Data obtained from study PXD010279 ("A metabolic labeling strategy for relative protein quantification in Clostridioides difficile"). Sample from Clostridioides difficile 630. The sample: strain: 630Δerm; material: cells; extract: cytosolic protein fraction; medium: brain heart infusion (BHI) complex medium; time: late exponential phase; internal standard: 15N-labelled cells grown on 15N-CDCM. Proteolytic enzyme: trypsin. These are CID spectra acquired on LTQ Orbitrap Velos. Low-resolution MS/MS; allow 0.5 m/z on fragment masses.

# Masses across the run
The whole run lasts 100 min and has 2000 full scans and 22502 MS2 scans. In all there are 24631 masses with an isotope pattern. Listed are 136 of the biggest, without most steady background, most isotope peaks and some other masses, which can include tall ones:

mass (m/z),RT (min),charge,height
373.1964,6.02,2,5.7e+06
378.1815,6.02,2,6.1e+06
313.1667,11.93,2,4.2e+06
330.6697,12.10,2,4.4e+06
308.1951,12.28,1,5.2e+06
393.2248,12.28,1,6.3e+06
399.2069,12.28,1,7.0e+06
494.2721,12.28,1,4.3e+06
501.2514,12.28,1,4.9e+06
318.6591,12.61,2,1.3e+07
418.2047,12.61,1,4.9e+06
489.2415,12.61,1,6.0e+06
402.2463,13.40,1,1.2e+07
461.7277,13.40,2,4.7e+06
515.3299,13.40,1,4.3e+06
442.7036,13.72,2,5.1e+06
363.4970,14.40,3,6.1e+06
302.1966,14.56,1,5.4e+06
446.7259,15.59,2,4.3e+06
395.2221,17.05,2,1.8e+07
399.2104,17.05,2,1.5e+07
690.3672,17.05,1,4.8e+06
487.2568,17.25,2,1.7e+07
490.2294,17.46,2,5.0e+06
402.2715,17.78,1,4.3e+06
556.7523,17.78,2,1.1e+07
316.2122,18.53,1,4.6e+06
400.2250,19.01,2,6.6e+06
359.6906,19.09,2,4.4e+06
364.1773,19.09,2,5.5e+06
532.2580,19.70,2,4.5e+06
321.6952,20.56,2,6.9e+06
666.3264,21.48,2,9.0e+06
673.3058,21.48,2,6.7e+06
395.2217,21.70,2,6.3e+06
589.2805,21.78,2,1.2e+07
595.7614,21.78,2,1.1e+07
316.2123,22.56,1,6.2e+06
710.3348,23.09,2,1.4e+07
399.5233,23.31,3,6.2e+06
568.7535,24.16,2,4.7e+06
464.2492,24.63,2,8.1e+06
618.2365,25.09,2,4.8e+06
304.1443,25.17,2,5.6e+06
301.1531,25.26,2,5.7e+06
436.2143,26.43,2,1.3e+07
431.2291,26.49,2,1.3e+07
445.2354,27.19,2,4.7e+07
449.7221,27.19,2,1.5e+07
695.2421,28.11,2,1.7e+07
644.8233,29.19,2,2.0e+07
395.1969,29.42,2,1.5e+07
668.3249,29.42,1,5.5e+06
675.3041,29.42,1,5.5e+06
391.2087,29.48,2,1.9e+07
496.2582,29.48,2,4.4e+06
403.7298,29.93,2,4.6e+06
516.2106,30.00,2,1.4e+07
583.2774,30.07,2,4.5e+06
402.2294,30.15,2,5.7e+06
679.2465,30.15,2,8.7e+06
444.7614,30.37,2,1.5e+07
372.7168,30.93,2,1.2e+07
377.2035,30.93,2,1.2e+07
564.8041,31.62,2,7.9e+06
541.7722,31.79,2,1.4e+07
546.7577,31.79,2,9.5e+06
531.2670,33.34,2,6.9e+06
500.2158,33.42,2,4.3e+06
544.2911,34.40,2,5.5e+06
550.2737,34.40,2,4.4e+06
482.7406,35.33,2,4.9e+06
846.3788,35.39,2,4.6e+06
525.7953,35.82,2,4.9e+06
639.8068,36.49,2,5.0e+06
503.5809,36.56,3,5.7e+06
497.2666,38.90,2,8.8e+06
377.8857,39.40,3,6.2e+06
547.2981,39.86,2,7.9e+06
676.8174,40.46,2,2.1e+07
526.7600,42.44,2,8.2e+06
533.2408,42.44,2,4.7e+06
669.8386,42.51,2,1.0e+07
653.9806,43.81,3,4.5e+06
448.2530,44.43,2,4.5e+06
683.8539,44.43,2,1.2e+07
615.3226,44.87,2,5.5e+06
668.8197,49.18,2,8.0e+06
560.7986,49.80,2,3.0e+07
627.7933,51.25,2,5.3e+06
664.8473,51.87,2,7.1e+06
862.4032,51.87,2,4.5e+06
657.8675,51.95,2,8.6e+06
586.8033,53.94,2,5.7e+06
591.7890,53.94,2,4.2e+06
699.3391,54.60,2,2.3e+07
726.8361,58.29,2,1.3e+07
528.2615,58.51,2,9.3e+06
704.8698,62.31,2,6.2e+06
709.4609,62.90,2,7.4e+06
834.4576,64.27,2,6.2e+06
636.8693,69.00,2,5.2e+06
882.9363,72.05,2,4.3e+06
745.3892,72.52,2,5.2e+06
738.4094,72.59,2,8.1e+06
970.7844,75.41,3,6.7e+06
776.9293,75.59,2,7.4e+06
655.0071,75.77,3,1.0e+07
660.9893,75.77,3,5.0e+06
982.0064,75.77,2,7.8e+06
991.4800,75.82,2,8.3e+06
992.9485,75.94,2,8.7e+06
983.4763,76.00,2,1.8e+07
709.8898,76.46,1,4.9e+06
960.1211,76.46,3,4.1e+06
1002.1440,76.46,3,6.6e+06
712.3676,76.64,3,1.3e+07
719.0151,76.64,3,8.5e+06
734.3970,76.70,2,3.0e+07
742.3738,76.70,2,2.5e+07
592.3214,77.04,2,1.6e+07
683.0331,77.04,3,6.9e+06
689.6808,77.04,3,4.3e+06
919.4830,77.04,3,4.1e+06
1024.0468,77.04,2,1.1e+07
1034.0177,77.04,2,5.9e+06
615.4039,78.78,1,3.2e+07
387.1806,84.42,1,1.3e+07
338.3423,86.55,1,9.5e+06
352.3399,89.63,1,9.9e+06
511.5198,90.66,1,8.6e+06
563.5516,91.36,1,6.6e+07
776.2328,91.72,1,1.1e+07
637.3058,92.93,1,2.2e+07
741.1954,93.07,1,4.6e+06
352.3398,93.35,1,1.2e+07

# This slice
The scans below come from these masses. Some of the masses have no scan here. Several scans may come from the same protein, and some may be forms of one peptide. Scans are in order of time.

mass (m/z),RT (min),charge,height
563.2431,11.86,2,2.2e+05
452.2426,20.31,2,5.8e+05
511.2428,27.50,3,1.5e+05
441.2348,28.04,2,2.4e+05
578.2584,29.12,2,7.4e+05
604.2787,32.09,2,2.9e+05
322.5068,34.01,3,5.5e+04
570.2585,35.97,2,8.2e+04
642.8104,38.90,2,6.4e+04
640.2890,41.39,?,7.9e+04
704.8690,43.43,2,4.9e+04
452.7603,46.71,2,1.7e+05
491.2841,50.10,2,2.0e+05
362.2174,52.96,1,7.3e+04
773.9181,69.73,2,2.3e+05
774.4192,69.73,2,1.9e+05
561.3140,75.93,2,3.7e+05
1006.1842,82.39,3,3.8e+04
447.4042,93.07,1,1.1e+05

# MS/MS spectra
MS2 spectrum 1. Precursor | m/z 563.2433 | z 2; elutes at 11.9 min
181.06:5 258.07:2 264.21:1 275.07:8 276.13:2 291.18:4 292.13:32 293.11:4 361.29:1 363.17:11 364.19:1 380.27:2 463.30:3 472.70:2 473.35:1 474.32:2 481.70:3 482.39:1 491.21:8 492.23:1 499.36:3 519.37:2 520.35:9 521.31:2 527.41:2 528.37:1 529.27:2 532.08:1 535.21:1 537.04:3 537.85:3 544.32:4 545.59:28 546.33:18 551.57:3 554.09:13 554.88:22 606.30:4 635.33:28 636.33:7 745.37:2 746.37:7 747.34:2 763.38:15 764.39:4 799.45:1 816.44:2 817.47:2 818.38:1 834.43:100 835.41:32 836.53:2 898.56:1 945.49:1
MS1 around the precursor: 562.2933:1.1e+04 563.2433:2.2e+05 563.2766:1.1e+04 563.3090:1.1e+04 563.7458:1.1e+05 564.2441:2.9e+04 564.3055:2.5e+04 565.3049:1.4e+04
Candidate: YQAQN(+0.98)GGDGSK (confidence 0.99)
Source protein: GTPase Obg (obg, Q18B27)
Fragment ions: b2-NH3 = 275.07 | y3 = 291.18 | b2 = 292.13 | b3 = 363.17 | b3 iso1 = 364.19 | y10++ = 481.70 | b4 = 491.21 | b4 iso1 = 492.23 | y6 = 520.35 | y6 iso1 = 521.31 | prec-H2O++ = 554.09 | b5 = 606.30 | y7 = 635.33 | y7 iso1 = 636.33 | y8-NH3 = 746.37 | y8-NH3 iso1 = 747.34 | y8 = 763.38 | y8 iso1 = 764.39 | y9-H2O = 816.44 | y9 = 834.43

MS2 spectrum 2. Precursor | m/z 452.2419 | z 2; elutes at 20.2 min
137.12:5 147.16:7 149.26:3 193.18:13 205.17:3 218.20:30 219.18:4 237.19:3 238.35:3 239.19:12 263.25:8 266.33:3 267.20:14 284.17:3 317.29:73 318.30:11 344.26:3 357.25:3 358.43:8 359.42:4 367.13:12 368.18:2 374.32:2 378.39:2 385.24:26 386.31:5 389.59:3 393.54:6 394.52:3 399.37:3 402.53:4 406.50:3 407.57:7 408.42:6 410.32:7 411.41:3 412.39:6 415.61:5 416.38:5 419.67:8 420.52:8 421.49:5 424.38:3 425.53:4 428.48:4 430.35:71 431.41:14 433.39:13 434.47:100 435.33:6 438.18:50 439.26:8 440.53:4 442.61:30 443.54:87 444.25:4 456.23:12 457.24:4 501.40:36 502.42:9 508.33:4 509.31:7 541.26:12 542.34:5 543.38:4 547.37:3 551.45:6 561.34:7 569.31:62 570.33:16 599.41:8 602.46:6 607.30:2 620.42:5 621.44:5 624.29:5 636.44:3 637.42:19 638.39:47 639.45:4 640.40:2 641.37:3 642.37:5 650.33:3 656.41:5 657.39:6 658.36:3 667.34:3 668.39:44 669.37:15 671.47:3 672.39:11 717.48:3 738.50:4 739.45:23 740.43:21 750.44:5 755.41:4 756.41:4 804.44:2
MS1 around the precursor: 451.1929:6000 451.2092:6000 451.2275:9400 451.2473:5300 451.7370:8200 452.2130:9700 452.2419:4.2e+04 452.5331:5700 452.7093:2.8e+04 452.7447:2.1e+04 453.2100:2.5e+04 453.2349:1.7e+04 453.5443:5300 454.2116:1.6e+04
Candidate: EGDTAIVAK (confidence 0.99)
Source protein: GTPase Obg (obg, Q18B27)
Fragment ions: y1 = 147.16 | y2 = 218.20 | b3-H2O = 284.17 | y3 = 317.29 | b4-H2O = 385.24 | b4-H2O iso1 = 386.31 | y4 = 430.35 | y4 iso1 = 431.41 | prec-H2O++ = 443.54 | b5-H2O = 456.23 | b5-H2O iso1 = 457.24 | y5 = 501.40 | y5 iso1 = 502.42 | b6-H2O = 569.31 | b6-H2O iso1 = 570.33 | y6 = 602.46 | b7-H2O = 668.39 | b7-H2O iso1 = 669.37 | y7 = 717.48 | b8-H2O = 739.45

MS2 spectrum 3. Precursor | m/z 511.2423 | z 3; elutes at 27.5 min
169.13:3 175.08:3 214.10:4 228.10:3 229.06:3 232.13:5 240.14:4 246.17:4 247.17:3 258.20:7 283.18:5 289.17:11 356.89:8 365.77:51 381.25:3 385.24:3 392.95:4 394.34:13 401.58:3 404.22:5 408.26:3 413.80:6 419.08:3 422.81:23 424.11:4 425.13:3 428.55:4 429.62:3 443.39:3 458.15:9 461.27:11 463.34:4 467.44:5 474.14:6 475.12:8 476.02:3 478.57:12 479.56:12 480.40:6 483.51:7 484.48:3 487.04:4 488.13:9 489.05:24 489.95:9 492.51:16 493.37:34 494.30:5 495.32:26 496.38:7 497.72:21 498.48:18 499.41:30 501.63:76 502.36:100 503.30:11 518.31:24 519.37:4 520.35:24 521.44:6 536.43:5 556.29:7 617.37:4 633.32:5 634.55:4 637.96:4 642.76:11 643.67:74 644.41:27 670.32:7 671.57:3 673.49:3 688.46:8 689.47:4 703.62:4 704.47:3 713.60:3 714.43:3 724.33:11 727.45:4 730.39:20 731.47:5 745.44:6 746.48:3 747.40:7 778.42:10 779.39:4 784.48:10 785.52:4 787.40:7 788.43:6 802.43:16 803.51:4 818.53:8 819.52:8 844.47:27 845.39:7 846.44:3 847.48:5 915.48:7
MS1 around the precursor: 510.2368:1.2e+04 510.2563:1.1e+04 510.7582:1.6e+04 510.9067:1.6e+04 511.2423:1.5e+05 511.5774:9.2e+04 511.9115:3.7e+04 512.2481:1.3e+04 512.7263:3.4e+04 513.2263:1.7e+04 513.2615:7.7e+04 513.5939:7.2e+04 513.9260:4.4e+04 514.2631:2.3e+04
Candidate: EKYVPAGGPDGGDGGR (confidence 0.99)
Source protein: GTPase Obg (obg, Q18B27)
Fragment ions: y2 = 232.13 | b2 = 258.20 | y3 = 289.17 | y8-H2O++ = 356.89 | y8++ = 365.77 | y9++ = 394.34 | y10++ = 422.81 | y11++ = 458.15 | y5 = 461.27 | b4-H2O = 502.36 | y6 = 518.31 | y6 iso1 = 519.37 | b4 = 520.35 | b4 iso1 = 521.44 | b5 = 617.37 | y7 = 633.32 | b6 = 688.46 | b6 iso1 = 689.47 | b7-H2O = 727.45 | y8 = 730.39 | y8 iso1 = 731.47 | b7 = 745.44 | b7 iso1 = 746.48 | b8-H2O = 784.48 | b8-H2O iso1 = 785.52 | y9 = 787.40 | b8 = 802.43 | b8 iso1 = 803.51 | y10 = 844.47 | y10 iso1 = 845.39 | y11 = 915.48

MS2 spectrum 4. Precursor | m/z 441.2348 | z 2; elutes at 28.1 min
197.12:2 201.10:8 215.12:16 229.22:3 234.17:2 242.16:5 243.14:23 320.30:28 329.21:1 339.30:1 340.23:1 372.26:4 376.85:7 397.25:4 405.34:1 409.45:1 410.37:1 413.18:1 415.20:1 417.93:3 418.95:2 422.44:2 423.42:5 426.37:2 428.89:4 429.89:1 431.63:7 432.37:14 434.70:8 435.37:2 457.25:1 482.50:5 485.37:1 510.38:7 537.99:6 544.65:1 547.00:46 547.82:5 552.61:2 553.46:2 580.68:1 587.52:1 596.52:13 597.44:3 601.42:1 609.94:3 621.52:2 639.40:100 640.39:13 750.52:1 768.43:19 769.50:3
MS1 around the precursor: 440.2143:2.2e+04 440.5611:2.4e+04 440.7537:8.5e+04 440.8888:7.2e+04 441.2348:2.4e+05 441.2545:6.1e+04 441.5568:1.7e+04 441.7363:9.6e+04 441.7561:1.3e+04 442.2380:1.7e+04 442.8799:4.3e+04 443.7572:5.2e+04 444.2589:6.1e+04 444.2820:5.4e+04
Candidate: IEEIYSK (confidence 0.95)
Source protein: Aluminum resistance protein (CD630_19730, Q187T3)
Fragment ions: a2 = 215.12 | b2 = 243.14 | y5++ = 320.30 | b3 = 372.26 | y3 = 397.25 | prec-H2O++ = 432.37 | y4 = 510.38 | y5 = 639.40 | y5 iso1 = 640.39 | y6 = 768.43 | y6 iso1 = 769.50

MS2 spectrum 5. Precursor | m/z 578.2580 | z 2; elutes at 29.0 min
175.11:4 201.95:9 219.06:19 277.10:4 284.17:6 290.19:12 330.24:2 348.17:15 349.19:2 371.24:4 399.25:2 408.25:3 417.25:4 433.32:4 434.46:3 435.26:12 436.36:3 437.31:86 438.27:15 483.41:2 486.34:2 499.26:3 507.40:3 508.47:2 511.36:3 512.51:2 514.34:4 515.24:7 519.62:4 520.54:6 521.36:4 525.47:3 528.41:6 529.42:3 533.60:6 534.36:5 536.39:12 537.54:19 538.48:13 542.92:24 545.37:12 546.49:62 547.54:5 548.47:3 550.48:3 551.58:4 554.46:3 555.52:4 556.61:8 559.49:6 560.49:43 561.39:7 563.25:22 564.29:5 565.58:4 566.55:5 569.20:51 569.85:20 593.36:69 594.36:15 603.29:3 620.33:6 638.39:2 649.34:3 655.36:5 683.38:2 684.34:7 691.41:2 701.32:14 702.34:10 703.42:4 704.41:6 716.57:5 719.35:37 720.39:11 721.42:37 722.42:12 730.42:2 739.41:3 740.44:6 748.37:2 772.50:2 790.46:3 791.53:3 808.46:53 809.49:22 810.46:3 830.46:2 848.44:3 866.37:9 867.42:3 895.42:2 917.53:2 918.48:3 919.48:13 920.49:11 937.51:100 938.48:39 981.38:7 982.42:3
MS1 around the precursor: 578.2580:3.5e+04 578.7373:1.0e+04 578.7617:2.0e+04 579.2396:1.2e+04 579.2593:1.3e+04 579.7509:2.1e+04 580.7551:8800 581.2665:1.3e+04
Candidate: AM(+15.99)ESQGVFDR (confidence 0.99)
Source protein: GTPase Obg (obg, Q18B27)
Fragment ions: y1 = 175.11 | b2 = 219.06 | y2 = 290.19 | b3-H2O = 330.24 | b3 = 348.17 | b4-H2O = 417.25 | b4 = 435.26 | b4 iso1 = 436.36 | y3 = 437.31 | y3 iso1 = 438.27 | y4 = 536.39 | y9++ = 542.92 | b5 = 563.25 | b5 iso1 = 564.29 | prec-H2O++ = 569.20 | y5 = 593.36 | y5 iso1 = 594.36 | b6-NH3 = 603.29 | b6 = 620.33 | b7-H2O = 701.32 | y6-NH3 = 704.41 | b7 = 719.35 | b7 iso1 = 720.39 | y6 = 721.42 | y6 iso1 = 722.42 | y7-H2O = 790.46 | y7 = 808.46 | y7 iso1 = 809.49 | b8-H2O = 848.44 | b8 = 866.37 | b8 iso1 = 867.42 | y8-H2O = 919.48 | y8 = 937.51 | y8 iso1 = 938.48 | b9 = 981.38 | b9 iso1 = 982.42

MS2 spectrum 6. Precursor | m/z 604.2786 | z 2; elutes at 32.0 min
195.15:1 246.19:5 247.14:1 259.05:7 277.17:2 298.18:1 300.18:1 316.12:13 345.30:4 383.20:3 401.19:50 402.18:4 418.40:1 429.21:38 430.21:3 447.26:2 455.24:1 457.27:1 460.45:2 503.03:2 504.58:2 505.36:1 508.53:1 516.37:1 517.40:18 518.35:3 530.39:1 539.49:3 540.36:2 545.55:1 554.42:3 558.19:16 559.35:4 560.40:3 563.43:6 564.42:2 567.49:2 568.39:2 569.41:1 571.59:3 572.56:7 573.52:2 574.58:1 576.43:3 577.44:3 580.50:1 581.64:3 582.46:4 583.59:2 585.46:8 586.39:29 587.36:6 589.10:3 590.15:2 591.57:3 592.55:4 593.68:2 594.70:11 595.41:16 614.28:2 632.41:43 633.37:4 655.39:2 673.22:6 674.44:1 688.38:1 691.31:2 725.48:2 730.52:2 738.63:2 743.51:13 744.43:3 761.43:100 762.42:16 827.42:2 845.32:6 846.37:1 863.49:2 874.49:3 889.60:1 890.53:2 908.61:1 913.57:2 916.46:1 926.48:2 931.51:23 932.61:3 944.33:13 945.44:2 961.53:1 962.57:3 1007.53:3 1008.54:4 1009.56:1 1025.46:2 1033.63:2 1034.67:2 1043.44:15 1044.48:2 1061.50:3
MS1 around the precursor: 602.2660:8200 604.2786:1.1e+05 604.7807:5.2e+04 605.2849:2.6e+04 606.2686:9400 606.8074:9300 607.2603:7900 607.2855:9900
Candidate: EM(+15.99)GIEDGDVVK (confidence 0.99)
Source protein: GTPase Obg (obg, Q18B27)
Fragment ions: y2 = 246.19 | b2-H2O = 259.05 | b2 = 277.17 | b3-H2O = 316.12 | y3 = 345.30 | b4-H2O = 429.21 | b4 = 447.26 | y4 = 460.45 | y5 = 517.40 | y5 iso1 = 518.35 | b5-H2O = 558.19 | b5-H2O iso1 = 559.35 | b5 = 576.43 | prec-H2O++ = 595.41 | y6-H2O = 614.28 | y6 = 632.41 | y6 iso1 = 633.37 | b6-H2O = 673.22 | y7-H2O = 743.51 | y7 = 761.43 | y7 iso1 = 762.42 | b8-H2O = 845.32 | b8-H2O iso1 = 846.37 | y8 = 874.49 | y9-H2O = 913.57 | y9 = 931.51 | y9 iso1 = 932.61 | b9-H2O = 944.33 | b9-H2O iso1 = 945.44 | b9 = 962.57 | b10-H2O = 1043.44 | b10-H2O iso1 = 1044.48

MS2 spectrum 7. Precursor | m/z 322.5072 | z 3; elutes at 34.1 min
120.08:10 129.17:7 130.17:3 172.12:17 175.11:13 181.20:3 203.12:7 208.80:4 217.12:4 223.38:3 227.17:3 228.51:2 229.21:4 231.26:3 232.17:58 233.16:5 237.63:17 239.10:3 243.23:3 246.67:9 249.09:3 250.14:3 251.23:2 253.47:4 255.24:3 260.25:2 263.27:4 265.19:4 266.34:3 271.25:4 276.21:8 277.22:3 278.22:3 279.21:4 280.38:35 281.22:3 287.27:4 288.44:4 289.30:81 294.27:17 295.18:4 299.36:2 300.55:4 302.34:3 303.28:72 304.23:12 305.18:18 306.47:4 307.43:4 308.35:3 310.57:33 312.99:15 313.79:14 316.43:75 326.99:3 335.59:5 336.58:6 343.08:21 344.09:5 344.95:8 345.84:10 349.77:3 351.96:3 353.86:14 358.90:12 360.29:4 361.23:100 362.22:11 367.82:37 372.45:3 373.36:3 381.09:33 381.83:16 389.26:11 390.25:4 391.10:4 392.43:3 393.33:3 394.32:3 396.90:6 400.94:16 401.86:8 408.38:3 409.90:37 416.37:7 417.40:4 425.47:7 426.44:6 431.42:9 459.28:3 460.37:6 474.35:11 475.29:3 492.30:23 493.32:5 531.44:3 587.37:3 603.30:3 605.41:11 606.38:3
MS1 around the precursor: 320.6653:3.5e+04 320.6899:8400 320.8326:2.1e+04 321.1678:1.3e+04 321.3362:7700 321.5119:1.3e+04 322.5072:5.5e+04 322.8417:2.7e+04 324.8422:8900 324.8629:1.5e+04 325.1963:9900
Candidate: FKSELEGR (confidence 0.99)
Source protein: GTPase Obg (obg, Q18B27)
Fragment ions: imm F = 120.08 | y1 = 175.11 | y2 = 232.17 | y4++ or b4-H2O++ = 237.63 | b4++ = 246.67 | b2 = 276.21 | b5++ = 303.28 | y6++ = 345.84 | b6-H2O++ = 358.90 | y3 = 361.23 | y3 iso1 = 362.22 | b6++ = 367.82 | y7-H2O++ = 400.94 | y7++ = 409.90 | y4 = 474.35 | b4 = 492.30 | b4 iso1 = 493.32 | b5 = 605.41 | b5 iso1 = 606.38

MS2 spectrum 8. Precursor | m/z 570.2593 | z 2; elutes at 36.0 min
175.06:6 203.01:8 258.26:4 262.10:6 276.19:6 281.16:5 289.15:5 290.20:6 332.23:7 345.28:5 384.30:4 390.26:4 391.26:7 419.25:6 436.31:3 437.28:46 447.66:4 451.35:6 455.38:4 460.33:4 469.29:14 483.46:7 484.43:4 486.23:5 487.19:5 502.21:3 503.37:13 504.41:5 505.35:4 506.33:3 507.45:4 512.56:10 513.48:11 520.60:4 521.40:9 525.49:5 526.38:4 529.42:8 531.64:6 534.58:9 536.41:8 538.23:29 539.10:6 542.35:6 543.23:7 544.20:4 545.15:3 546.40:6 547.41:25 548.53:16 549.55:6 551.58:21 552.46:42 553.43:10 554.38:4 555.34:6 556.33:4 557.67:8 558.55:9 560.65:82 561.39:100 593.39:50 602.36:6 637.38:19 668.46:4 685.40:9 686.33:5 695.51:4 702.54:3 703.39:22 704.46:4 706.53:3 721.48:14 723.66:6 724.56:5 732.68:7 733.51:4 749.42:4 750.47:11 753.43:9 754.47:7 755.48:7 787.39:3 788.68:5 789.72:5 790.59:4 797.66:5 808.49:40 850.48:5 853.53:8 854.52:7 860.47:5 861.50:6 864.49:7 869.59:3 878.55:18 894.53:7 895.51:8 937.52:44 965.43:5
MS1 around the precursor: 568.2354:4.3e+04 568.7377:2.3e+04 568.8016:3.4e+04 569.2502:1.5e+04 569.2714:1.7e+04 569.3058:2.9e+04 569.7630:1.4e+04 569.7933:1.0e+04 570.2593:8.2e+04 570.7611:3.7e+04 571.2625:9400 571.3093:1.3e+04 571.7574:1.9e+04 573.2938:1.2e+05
Relative to scan 5, the neutral mass is about 16.00 Da lighter. Shared peaks include scan 5's y2, y3, y4, y5, y6, y7 and y8. Moved by the same mass: that scan's b3 to 332.23, b5 to 547.41, b7 to 703.39, b8 to 850.48, b9 to 965.43.
Candidate: AMESQGVFDR (confidence 0.99)
Source protein: GTPase Obg (obg, Q18B27)
Fragment ions: y2 = 290.20 | b3 = 332.23 | a4 = 391.26 | y3 = 437.28 | y8++ = 469.29 | y4 = 536.41 | b5 = 547.41 | prec-H2O++ = 561.39 | y5 = 593.39 | b7-H2O = 685.40 | b7 = 703.39 | y6 = 721.48 | y7 = 808.49 | b8 = 850.48 | y8 = 937.52 | b9 = 965.43

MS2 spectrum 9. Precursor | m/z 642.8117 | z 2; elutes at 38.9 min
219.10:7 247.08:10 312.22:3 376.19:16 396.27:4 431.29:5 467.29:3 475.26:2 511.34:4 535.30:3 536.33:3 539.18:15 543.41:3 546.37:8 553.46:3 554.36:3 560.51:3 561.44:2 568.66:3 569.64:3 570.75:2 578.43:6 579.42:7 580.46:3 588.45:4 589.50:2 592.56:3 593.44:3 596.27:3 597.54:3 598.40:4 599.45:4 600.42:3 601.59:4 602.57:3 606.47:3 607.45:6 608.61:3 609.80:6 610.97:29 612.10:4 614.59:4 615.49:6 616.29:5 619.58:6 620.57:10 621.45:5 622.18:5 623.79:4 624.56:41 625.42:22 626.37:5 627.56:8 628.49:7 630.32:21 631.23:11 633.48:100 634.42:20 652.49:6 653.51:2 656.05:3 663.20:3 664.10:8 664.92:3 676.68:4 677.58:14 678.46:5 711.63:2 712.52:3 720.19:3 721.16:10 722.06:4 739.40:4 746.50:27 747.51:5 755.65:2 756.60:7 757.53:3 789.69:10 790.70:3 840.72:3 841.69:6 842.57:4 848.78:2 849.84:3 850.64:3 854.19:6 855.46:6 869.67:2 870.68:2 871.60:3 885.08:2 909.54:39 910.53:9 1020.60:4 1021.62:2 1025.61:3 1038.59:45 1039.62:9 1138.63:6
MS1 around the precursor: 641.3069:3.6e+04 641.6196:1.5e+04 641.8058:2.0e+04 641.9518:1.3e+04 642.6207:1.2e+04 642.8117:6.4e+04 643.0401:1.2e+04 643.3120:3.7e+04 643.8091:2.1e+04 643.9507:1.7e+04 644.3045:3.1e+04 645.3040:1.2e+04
Candidate: M(+15.99)VEYLSDGNIK (confidence 0.99)
Source protein: Aminotransferase (CD630_10700, Q18AR9)
Fragment ions: a2 = 219.10 | b2 = 247.08 | b3 = 376.19 | y4 = 431.29 | a4 = 511.34 | b4 = 539.18 | y5 = 546.37 | y6 = 633.48 | y6 iso1 = 634.42 | b6 = 739.40 | y7 = 746.50 | y7 iso1 = 747.51 | y8 = 909.54 | y8 iso1 = 910.53 | y9-H2O = 1020.60 | y9 = 1038.59 | y9 iso1 = 1039.62 | b10 = 1138.63

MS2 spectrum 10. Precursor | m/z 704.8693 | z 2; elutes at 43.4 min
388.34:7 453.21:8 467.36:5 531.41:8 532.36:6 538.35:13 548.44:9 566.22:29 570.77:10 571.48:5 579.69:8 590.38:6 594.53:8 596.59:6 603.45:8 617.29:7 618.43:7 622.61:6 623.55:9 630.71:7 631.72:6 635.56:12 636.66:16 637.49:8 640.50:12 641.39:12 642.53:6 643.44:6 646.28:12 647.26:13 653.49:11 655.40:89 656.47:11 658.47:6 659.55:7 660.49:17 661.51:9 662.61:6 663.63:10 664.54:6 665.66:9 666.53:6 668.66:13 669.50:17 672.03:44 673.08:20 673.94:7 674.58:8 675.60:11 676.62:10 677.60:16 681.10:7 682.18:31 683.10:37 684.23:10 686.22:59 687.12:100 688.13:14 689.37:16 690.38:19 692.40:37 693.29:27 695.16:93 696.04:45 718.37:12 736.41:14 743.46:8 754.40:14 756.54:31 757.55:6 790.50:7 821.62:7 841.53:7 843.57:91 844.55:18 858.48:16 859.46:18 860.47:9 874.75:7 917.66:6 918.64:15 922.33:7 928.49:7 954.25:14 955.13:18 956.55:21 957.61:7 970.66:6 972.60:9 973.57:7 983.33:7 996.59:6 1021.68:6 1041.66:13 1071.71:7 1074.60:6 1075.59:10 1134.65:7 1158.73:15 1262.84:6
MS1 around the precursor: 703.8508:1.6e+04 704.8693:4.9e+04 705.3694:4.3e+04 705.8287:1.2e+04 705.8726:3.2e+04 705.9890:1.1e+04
Candidate: YSSDISTPGLIQK (confidence 0.99)
Source protein: Aminotransferase (CD630_10700, Q18AR9)
Fragment ions: y3 = 388.34 | b4 = 453.21 | b5 = 566.22 | y12++ = 623.55 | y6 = 655.40 | y6 iso1 = 656.47 | b7 = 754.40 | y7 = 756.54 | y7 iso1 = 757.55 | y8 = 843.57 | y8 iso1 = 844.55 | y9 = 956.55 | y9 iso1 = 957.61 | y10 = 1071.71 | b11 = 1134.65 | y11 = 1158.73

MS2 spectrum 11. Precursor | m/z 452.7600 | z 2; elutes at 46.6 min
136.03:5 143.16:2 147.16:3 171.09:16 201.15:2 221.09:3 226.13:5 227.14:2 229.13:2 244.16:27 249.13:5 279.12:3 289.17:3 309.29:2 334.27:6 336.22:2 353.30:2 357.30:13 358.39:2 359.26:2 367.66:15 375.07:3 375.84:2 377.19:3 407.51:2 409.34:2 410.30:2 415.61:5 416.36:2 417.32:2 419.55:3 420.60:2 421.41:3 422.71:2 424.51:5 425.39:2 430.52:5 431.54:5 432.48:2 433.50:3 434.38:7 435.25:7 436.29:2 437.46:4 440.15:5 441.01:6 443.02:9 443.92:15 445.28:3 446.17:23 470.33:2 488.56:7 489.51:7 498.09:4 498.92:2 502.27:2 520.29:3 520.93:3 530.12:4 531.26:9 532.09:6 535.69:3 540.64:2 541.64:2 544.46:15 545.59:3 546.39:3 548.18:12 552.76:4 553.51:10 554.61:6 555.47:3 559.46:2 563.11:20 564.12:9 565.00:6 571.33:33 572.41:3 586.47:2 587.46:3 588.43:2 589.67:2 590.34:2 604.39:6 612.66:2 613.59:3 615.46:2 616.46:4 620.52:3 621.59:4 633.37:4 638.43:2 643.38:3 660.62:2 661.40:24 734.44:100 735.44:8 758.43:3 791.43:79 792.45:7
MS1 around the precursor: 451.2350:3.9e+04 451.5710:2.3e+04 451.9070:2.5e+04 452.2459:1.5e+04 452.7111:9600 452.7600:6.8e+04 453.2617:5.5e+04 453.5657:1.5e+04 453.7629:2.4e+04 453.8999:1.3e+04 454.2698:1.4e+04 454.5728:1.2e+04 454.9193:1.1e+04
Candidate: LGYDVLPK (confidence 0.99)
Source protein: Aluminum resistance protein (CD630_19730, Q187T3)
Fragment ions: imm Y = 136.03 | a2 = 143.16 | y1 = 147.16 | b2 = 171.09 | y2-H2O = 226.13 | y2 = 244.16 | b3 = 334.27 | y3 = 357.30 | y3 iso1 = 358.39 | y6++ = 367.66 | prec-H2O++ = 443.92 | b5 = 548.18 | y5 = 571.33 | y5 iso1 = 572.41 | b6-H2O = 643.38 | b6 = 661.40 | y6 = 734.44 | y6 iso1 = 735.44 | b7 = 758.43 | y7 = 791.43 | y7 iso1 = 792.45

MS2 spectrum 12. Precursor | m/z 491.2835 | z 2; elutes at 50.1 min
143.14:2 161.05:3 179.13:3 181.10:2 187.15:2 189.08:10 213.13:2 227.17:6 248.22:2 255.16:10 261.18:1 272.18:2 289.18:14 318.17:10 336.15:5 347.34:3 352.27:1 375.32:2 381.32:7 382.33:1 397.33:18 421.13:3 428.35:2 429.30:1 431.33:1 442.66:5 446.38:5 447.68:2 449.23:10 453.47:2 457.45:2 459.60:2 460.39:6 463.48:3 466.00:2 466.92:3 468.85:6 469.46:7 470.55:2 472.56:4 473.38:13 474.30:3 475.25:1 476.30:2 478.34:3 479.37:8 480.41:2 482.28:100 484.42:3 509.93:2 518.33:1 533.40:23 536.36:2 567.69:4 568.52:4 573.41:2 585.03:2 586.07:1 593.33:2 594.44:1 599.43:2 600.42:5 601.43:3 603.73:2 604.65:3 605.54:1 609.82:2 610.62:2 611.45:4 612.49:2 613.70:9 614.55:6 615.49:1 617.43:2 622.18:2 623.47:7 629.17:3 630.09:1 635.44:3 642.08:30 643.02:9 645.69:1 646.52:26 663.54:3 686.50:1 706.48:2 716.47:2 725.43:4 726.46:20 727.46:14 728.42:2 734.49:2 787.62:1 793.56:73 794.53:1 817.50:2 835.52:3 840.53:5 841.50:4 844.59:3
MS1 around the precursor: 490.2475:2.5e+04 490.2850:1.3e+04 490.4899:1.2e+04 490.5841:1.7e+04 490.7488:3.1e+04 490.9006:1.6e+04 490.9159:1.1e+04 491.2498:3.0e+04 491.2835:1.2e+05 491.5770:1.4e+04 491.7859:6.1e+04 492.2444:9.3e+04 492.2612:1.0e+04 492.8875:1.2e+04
Candidate: STFLSVVTK (confidence 0.99)
Source protein: GTPase Obg (obg, Q18B27)
Fragment ions: a2 = 161.05 | b2 = 189.08 | b3-H2O = 318.17 | b3 = 336.15 | y3 = 347.34 | y7++ = 397.33 | y4-H2O = 428.35 | y4 = 446.38 | b4 = 449.23 | prec-H2O++ = 482.28 | y5 = 533.40 | b5 = 536.36 | b6 = 635.44 | y6 = 646.52 | y7 = 793.56 | y7 iso1 = 794.53 | b8 = 835.52

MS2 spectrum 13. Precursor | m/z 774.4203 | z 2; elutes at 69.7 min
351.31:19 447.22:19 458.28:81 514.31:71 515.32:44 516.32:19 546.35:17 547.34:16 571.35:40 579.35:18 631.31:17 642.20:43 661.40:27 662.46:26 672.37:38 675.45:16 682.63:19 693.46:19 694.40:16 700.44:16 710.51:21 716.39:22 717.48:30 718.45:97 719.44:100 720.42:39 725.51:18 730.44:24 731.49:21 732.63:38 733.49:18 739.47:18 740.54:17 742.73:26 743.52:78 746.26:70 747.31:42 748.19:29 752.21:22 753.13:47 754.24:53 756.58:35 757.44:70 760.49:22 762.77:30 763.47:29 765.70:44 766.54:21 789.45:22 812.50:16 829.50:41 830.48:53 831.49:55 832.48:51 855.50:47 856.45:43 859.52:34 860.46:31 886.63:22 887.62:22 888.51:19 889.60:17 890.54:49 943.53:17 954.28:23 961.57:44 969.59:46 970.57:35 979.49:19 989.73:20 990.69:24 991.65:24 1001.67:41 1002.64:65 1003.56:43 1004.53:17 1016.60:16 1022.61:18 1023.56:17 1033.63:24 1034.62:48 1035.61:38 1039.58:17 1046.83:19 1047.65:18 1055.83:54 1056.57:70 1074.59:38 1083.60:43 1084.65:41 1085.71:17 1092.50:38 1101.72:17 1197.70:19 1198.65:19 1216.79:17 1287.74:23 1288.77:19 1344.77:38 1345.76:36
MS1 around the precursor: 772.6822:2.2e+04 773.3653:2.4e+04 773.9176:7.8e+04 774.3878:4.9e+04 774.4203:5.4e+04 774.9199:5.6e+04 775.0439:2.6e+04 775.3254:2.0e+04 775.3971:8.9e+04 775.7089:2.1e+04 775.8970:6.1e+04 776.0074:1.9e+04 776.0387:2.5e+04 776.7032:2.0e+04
Candidate: M(+15.99)IADVGLLGFPNVGK with an M+1 precursor (confidence 0.90)
Source protein: GTPase Obg (obg, Q18B27)
Fragment ions: b4 = 447.22 | y5 = 514.31 | b5 = 546.35 | y6 = 661.40 | y14++ or y7-H2O = 700.44 | b7 = 716.39 | y7 = 718.45 | b8 = 829.50 | y8 = 831.49 | b9 = 886.63 | y10 = 1001.67 | b10 = 1033.63 | y12-H2O = 1197.70 | y12-NH3 = 1198.65

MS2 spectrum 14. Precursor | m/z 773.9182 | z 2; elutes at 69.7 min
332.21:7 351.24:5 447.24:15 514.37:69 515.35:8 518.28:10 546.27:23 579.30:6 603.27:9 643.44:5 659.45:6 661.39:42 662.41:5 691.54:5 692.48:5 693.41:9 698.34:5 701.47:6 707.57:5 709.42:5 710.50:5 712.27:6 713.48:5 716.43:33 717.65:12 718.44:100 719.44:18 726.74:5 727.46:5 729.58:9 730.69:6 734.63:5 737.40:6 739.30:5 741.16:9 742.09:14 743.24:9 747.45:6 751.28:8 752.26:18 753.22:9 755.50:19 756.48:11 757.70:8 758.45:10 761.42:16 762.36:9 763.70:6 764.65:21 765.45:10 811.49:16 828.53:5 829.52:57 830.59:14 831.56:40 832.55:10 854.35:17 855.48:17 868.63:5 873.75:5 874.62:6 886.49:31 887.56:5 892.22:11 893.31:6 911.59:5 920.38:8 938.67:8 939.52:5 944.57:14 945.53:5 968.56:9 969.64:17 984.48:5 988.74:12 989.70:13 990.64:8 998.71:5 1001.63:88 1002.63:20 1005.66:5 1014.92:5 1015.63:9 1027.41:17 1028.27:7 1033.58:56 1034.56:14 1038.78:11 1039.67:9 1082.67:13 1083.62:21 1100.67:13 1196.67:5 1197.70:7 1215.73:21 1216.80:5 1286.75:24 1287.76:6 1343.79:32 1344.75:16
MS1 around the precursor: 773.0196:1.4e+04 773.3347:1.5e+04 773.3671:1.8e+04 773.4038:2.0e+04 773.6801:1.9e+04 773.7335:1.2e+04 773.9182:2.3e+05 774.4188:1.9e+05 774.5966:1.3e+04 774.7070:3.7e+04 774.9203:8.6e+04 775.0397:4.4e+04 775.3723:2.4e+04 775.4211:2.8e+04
Candidate: M(+15.99)IADVGLLGFPNVGK (confidence 0.99)
Source protein: GTPase Obg (obg, Q18B27)
Fragment ions: b3 = 332.21 | b4 = 447.24 | y5 = 514.37 | y5 iso1 = 515.35 | a5 = 518.28 | b5 = 546.27 | b6 = 603.27 | y6-H2O = 643.44 | y6 = 661.39 | y6 iso1 = 662.41 | b7-H2O = 698.34 | y7-NH3 = 701.47 | b7 = 716.43 | y7 = 718.44 | y7 iso1 = 719.44 | b8-H2O = 811.49 | b8 = 829.52 | b8 iso1 = 830.59 | y8 = 831.56 | y8 iso1 = 832.55 | b9-H2O = 868.63 | b9 = 886.49 | b9 iso1 = 887.56 | y9 = 944.57 | y9 iso1 = 945.53 | y10 = 1001.63 | y10 iso1 = 1002.63 | b10-H2O = 1015.63 | b10 = 1033.58 | b10 iso1 = 1034.56 | y11 = 1100.67 | y12-H2O = 1197.70 | y12 = 1215.73 | y12 iso1 = 1216.80 | y13 = 1286.75 | y13 iso1 = 1287.76 | b13 = 1343.79 | b13 iso1 = 1344.75

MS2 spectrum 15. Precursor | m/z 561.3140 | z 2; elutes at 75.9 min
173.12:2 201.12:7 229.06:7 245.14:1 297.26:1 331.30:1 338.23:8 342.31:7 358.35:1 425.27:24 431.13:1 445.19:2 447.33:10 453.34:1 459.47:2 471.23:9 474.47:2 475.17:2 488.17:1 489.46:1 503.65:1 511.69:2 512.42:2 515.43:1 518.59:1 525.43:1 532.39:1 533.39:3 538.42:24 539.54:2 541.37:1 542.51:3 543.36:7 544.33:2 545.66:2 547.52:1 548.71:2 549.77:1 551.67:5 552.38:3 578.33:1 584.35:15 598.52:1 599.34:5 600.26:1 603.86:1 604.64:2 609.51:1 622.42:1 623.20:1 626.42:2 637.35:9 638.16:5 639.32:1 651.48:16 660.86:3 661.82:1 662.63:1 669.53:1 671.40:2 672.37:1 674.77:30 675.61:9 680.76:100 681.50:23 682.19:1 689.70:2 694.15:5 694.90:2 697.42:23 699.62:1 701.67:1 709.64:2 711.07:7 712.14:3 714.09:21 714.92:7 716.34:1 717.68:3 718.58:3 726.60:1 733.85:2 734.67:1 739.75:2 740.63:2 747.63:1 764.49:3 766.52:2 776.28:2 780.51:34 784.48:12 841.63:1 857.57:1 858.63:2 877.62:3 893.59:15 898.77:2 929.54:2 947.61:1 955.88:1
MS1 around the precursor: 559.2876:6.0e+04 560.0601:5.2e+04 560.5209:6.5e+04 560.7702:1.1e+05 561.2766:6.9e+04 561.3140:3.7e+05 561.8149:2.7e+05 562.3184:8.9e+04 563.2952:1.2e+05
Candidate: DLIELISYR (confidence 0.99)
Source protein: Aluminum resistance protein (CD630_19730, Q187T3)
Fragment ions: a2 = 201.12 | b2 = 229.06 | y2 = 338.23 | b3 = 342.31 | y3 = 425.27 | y7++ = 447.33 | b4 = 471.23 | y4 = 538.42 | y4 iso1 = 539.54 | prec-H2O++ = 552.38 | b5 = 584.35 | y5 = 651.48 | b6 = 697.42 | y6 = 780.51 | b7 = 784.48 | y7 = 893.59

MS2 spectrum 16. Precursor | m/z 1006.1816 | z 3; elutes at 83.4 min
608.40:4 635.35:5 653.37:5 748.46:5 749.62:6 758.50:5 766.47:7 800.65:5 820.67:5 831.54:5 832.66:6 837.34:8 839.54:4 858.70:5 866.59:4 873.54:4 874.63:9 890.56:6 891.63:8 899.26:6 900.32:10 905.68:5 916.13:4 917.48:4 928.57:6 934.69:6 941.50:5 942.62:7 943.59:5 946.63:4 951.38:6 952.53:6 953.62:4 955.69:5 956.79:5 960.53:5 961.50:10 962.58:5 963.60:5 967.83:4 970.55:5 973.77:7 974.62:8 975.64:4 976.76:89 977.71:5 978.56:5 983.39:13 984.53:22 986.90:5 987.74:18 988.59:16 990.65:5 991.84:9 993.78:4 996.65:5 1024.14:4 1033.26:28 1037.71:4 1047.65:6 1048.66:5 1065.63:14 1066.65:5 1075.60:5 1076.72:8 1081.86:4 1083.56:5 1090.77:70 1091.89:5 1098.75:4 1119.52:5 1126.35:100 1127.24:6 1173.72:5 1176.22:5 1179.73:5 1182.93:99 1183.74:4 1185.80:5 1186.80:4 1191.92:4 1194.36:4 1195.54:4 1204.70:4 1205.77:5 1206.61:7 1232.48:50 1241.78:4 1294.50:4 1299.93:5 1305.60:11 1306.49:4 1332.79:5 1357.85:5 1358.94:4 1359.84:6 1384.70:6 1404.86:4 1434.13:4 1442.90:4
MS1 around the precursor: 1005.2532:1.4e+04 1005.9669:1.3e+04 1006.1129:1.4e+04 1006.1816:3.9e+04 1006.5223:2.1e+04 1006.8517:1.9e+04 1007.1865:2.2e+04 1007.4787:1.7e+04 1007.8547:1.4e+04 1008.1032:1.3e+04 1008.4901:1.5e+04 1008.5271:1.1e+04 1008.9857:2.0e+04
Candidate: FGDSFVLADIPGIIEGASEGIGLGHEFLR (confidence 0.90)
Source protein: GTPase Obg (obg, Q18B27)
Fragment ions: b6 = 653.37 | y6 = 758.50 | b7 = 766.47 | b8 = 837.34 | y8 = 928.57 | b9 = 952.53 | b9 iso1 = 953.62 | y19++ = 976.76 | y20++ = 1033.26 | b10 = 1065.63 | b10 iso1 = 1066.65 | y21++ = 1090.77 | y10 = 1098.75 | y22++ = 1126.35 | y23++ = 1182.93 | y24++ = 1232.48 | y25++ = 1305.60 | b13 = 1332.79 | y14 = 1442.90

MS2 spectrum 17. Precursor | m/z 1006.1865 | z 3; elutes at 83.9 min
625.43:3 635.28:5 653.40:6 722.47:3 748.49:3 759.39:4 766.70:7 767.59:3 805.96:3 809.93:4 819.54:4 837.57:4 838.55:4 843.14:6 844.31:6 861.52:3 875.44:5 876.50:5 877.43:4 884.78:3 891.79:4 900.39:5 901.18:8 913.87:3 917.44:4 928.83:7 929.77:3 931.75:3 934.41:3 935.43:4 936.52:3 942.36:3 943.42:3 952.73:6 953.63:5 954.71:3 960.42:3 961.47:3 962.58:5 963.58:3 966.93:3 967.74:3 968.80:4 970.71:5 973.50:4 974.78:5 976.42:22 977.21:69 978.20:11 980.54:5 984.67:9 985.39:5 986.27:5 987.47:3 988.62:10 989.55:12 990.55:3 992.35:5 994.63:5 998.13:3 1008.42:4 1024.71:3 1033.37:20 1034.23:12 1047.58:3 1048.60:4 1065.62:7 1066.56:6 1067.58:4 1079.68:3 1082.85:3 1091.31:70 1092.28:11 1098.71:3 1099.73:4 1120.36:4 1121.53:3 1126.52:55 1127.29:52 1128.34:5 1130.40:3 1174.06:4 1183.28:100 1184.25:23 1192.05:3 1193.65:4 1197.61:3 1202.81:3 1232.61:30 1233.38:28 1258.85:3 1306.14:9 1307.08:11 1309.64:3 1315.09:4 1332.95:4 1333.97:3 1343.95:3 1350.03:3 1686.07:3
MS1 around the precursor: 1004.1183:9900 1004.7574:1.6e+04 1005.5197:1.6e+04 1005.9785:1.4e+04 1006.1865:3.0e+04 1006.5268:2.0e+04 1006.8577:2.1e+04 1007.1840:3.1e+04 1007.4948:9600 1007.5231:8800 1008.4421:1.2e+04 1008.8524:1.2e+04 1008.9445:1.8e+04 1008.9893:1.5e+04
The same precursor as scan 16 and at about the same time. Recurring here: that scan's b7, b8, b9, b13, y8, y20++, y22++ and y24++.
Candidate: FGDSFVLADIPGIIEGASEGIGLGHEFLR (confidence 0.90)
Source protein: GTPase Obg (obg, Q18B27)
Fragment ions: b6 = 653.40 | b7 = 766.70 | b7 iso1 = 767.59 | b8 = 837.57 | y8 = 928.83 | y8 iso1 = 929.77 | b9 = 952.73 | b20++ = 988.62 | y20++ = 1033.37 | y22++ = 1126.52 | y24++ = 1232.61 | y25++ = 1306.14 | b13 = 1332.95 | b13 iso1 = 1333.97

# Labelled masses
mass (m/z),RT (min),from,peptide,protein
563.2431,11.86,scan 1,YQAQN(+0.98)GGDGSK,obg
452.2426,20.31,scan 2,EGDTAIVAK,obg
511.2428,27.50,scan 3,EKYVPAGGPDGGDGGR,obg
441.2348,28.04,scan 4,IEEIYSK,Aluminum resistance protein (Q187T3)
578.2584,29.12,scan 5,AM(+15.99)ESQGVFDR,obg
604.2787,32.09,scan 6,EM(+15.99)GIEDGDVVK,obg
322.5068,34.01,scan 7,FKSELEGR,obg
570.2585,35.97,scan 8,AMESQGVFDR,obg
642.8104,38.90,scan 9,M(+15.99)VEYLSDGNIK,Aminotransferase (Q18AR9)
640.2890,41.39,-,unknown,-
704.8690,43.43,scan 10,YSSDISTPGLIQK,Aminotransferase (Q18AR9)
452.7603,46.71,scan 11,LGYDVLPK,Aluminum resistance protein (Q187T3)
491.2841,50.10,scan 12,STFLSVVTK,obg
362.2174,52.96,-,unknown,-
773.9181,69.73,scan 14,M(+15.99)IADVGLLGFPNVGK,obg
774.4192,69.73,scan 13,M(+15.99)IADVGLLGFPNVGK with an M+1 precursor,obg
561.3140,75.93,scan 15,DLIELISYR,Aluminum resistance protein (Q187T3)
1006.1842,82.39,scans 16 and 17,FGDSFVLADIPGIIEGASEGIGLGHEFLR,obg
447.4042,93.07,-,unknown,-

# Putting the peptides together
- Scans 1, 2, 3, 5, 6, 7, 8, 12, 13, 14, 16 and 17: 9 peptides of GTPase Obg (obg, Q18B27). These scans cover residues 25-40, 64-74, 110-118, 157-180, 204-232, 296-303, 393-402 and 405-415 of its 425 residues.
- Scans 4, 11 and 15: 3 peptides of Aluminum resistance protein (CD630_19730, Q187T3). These scans cover residues 78-84, 258-266 and 314-321 of its 426 residues.
- Scans 9 and 10: 2 peptides of Aminotransferase (CD630_10700, Q18AR9). These scans cover residues 154-164 and 337-349 of its 484 residues.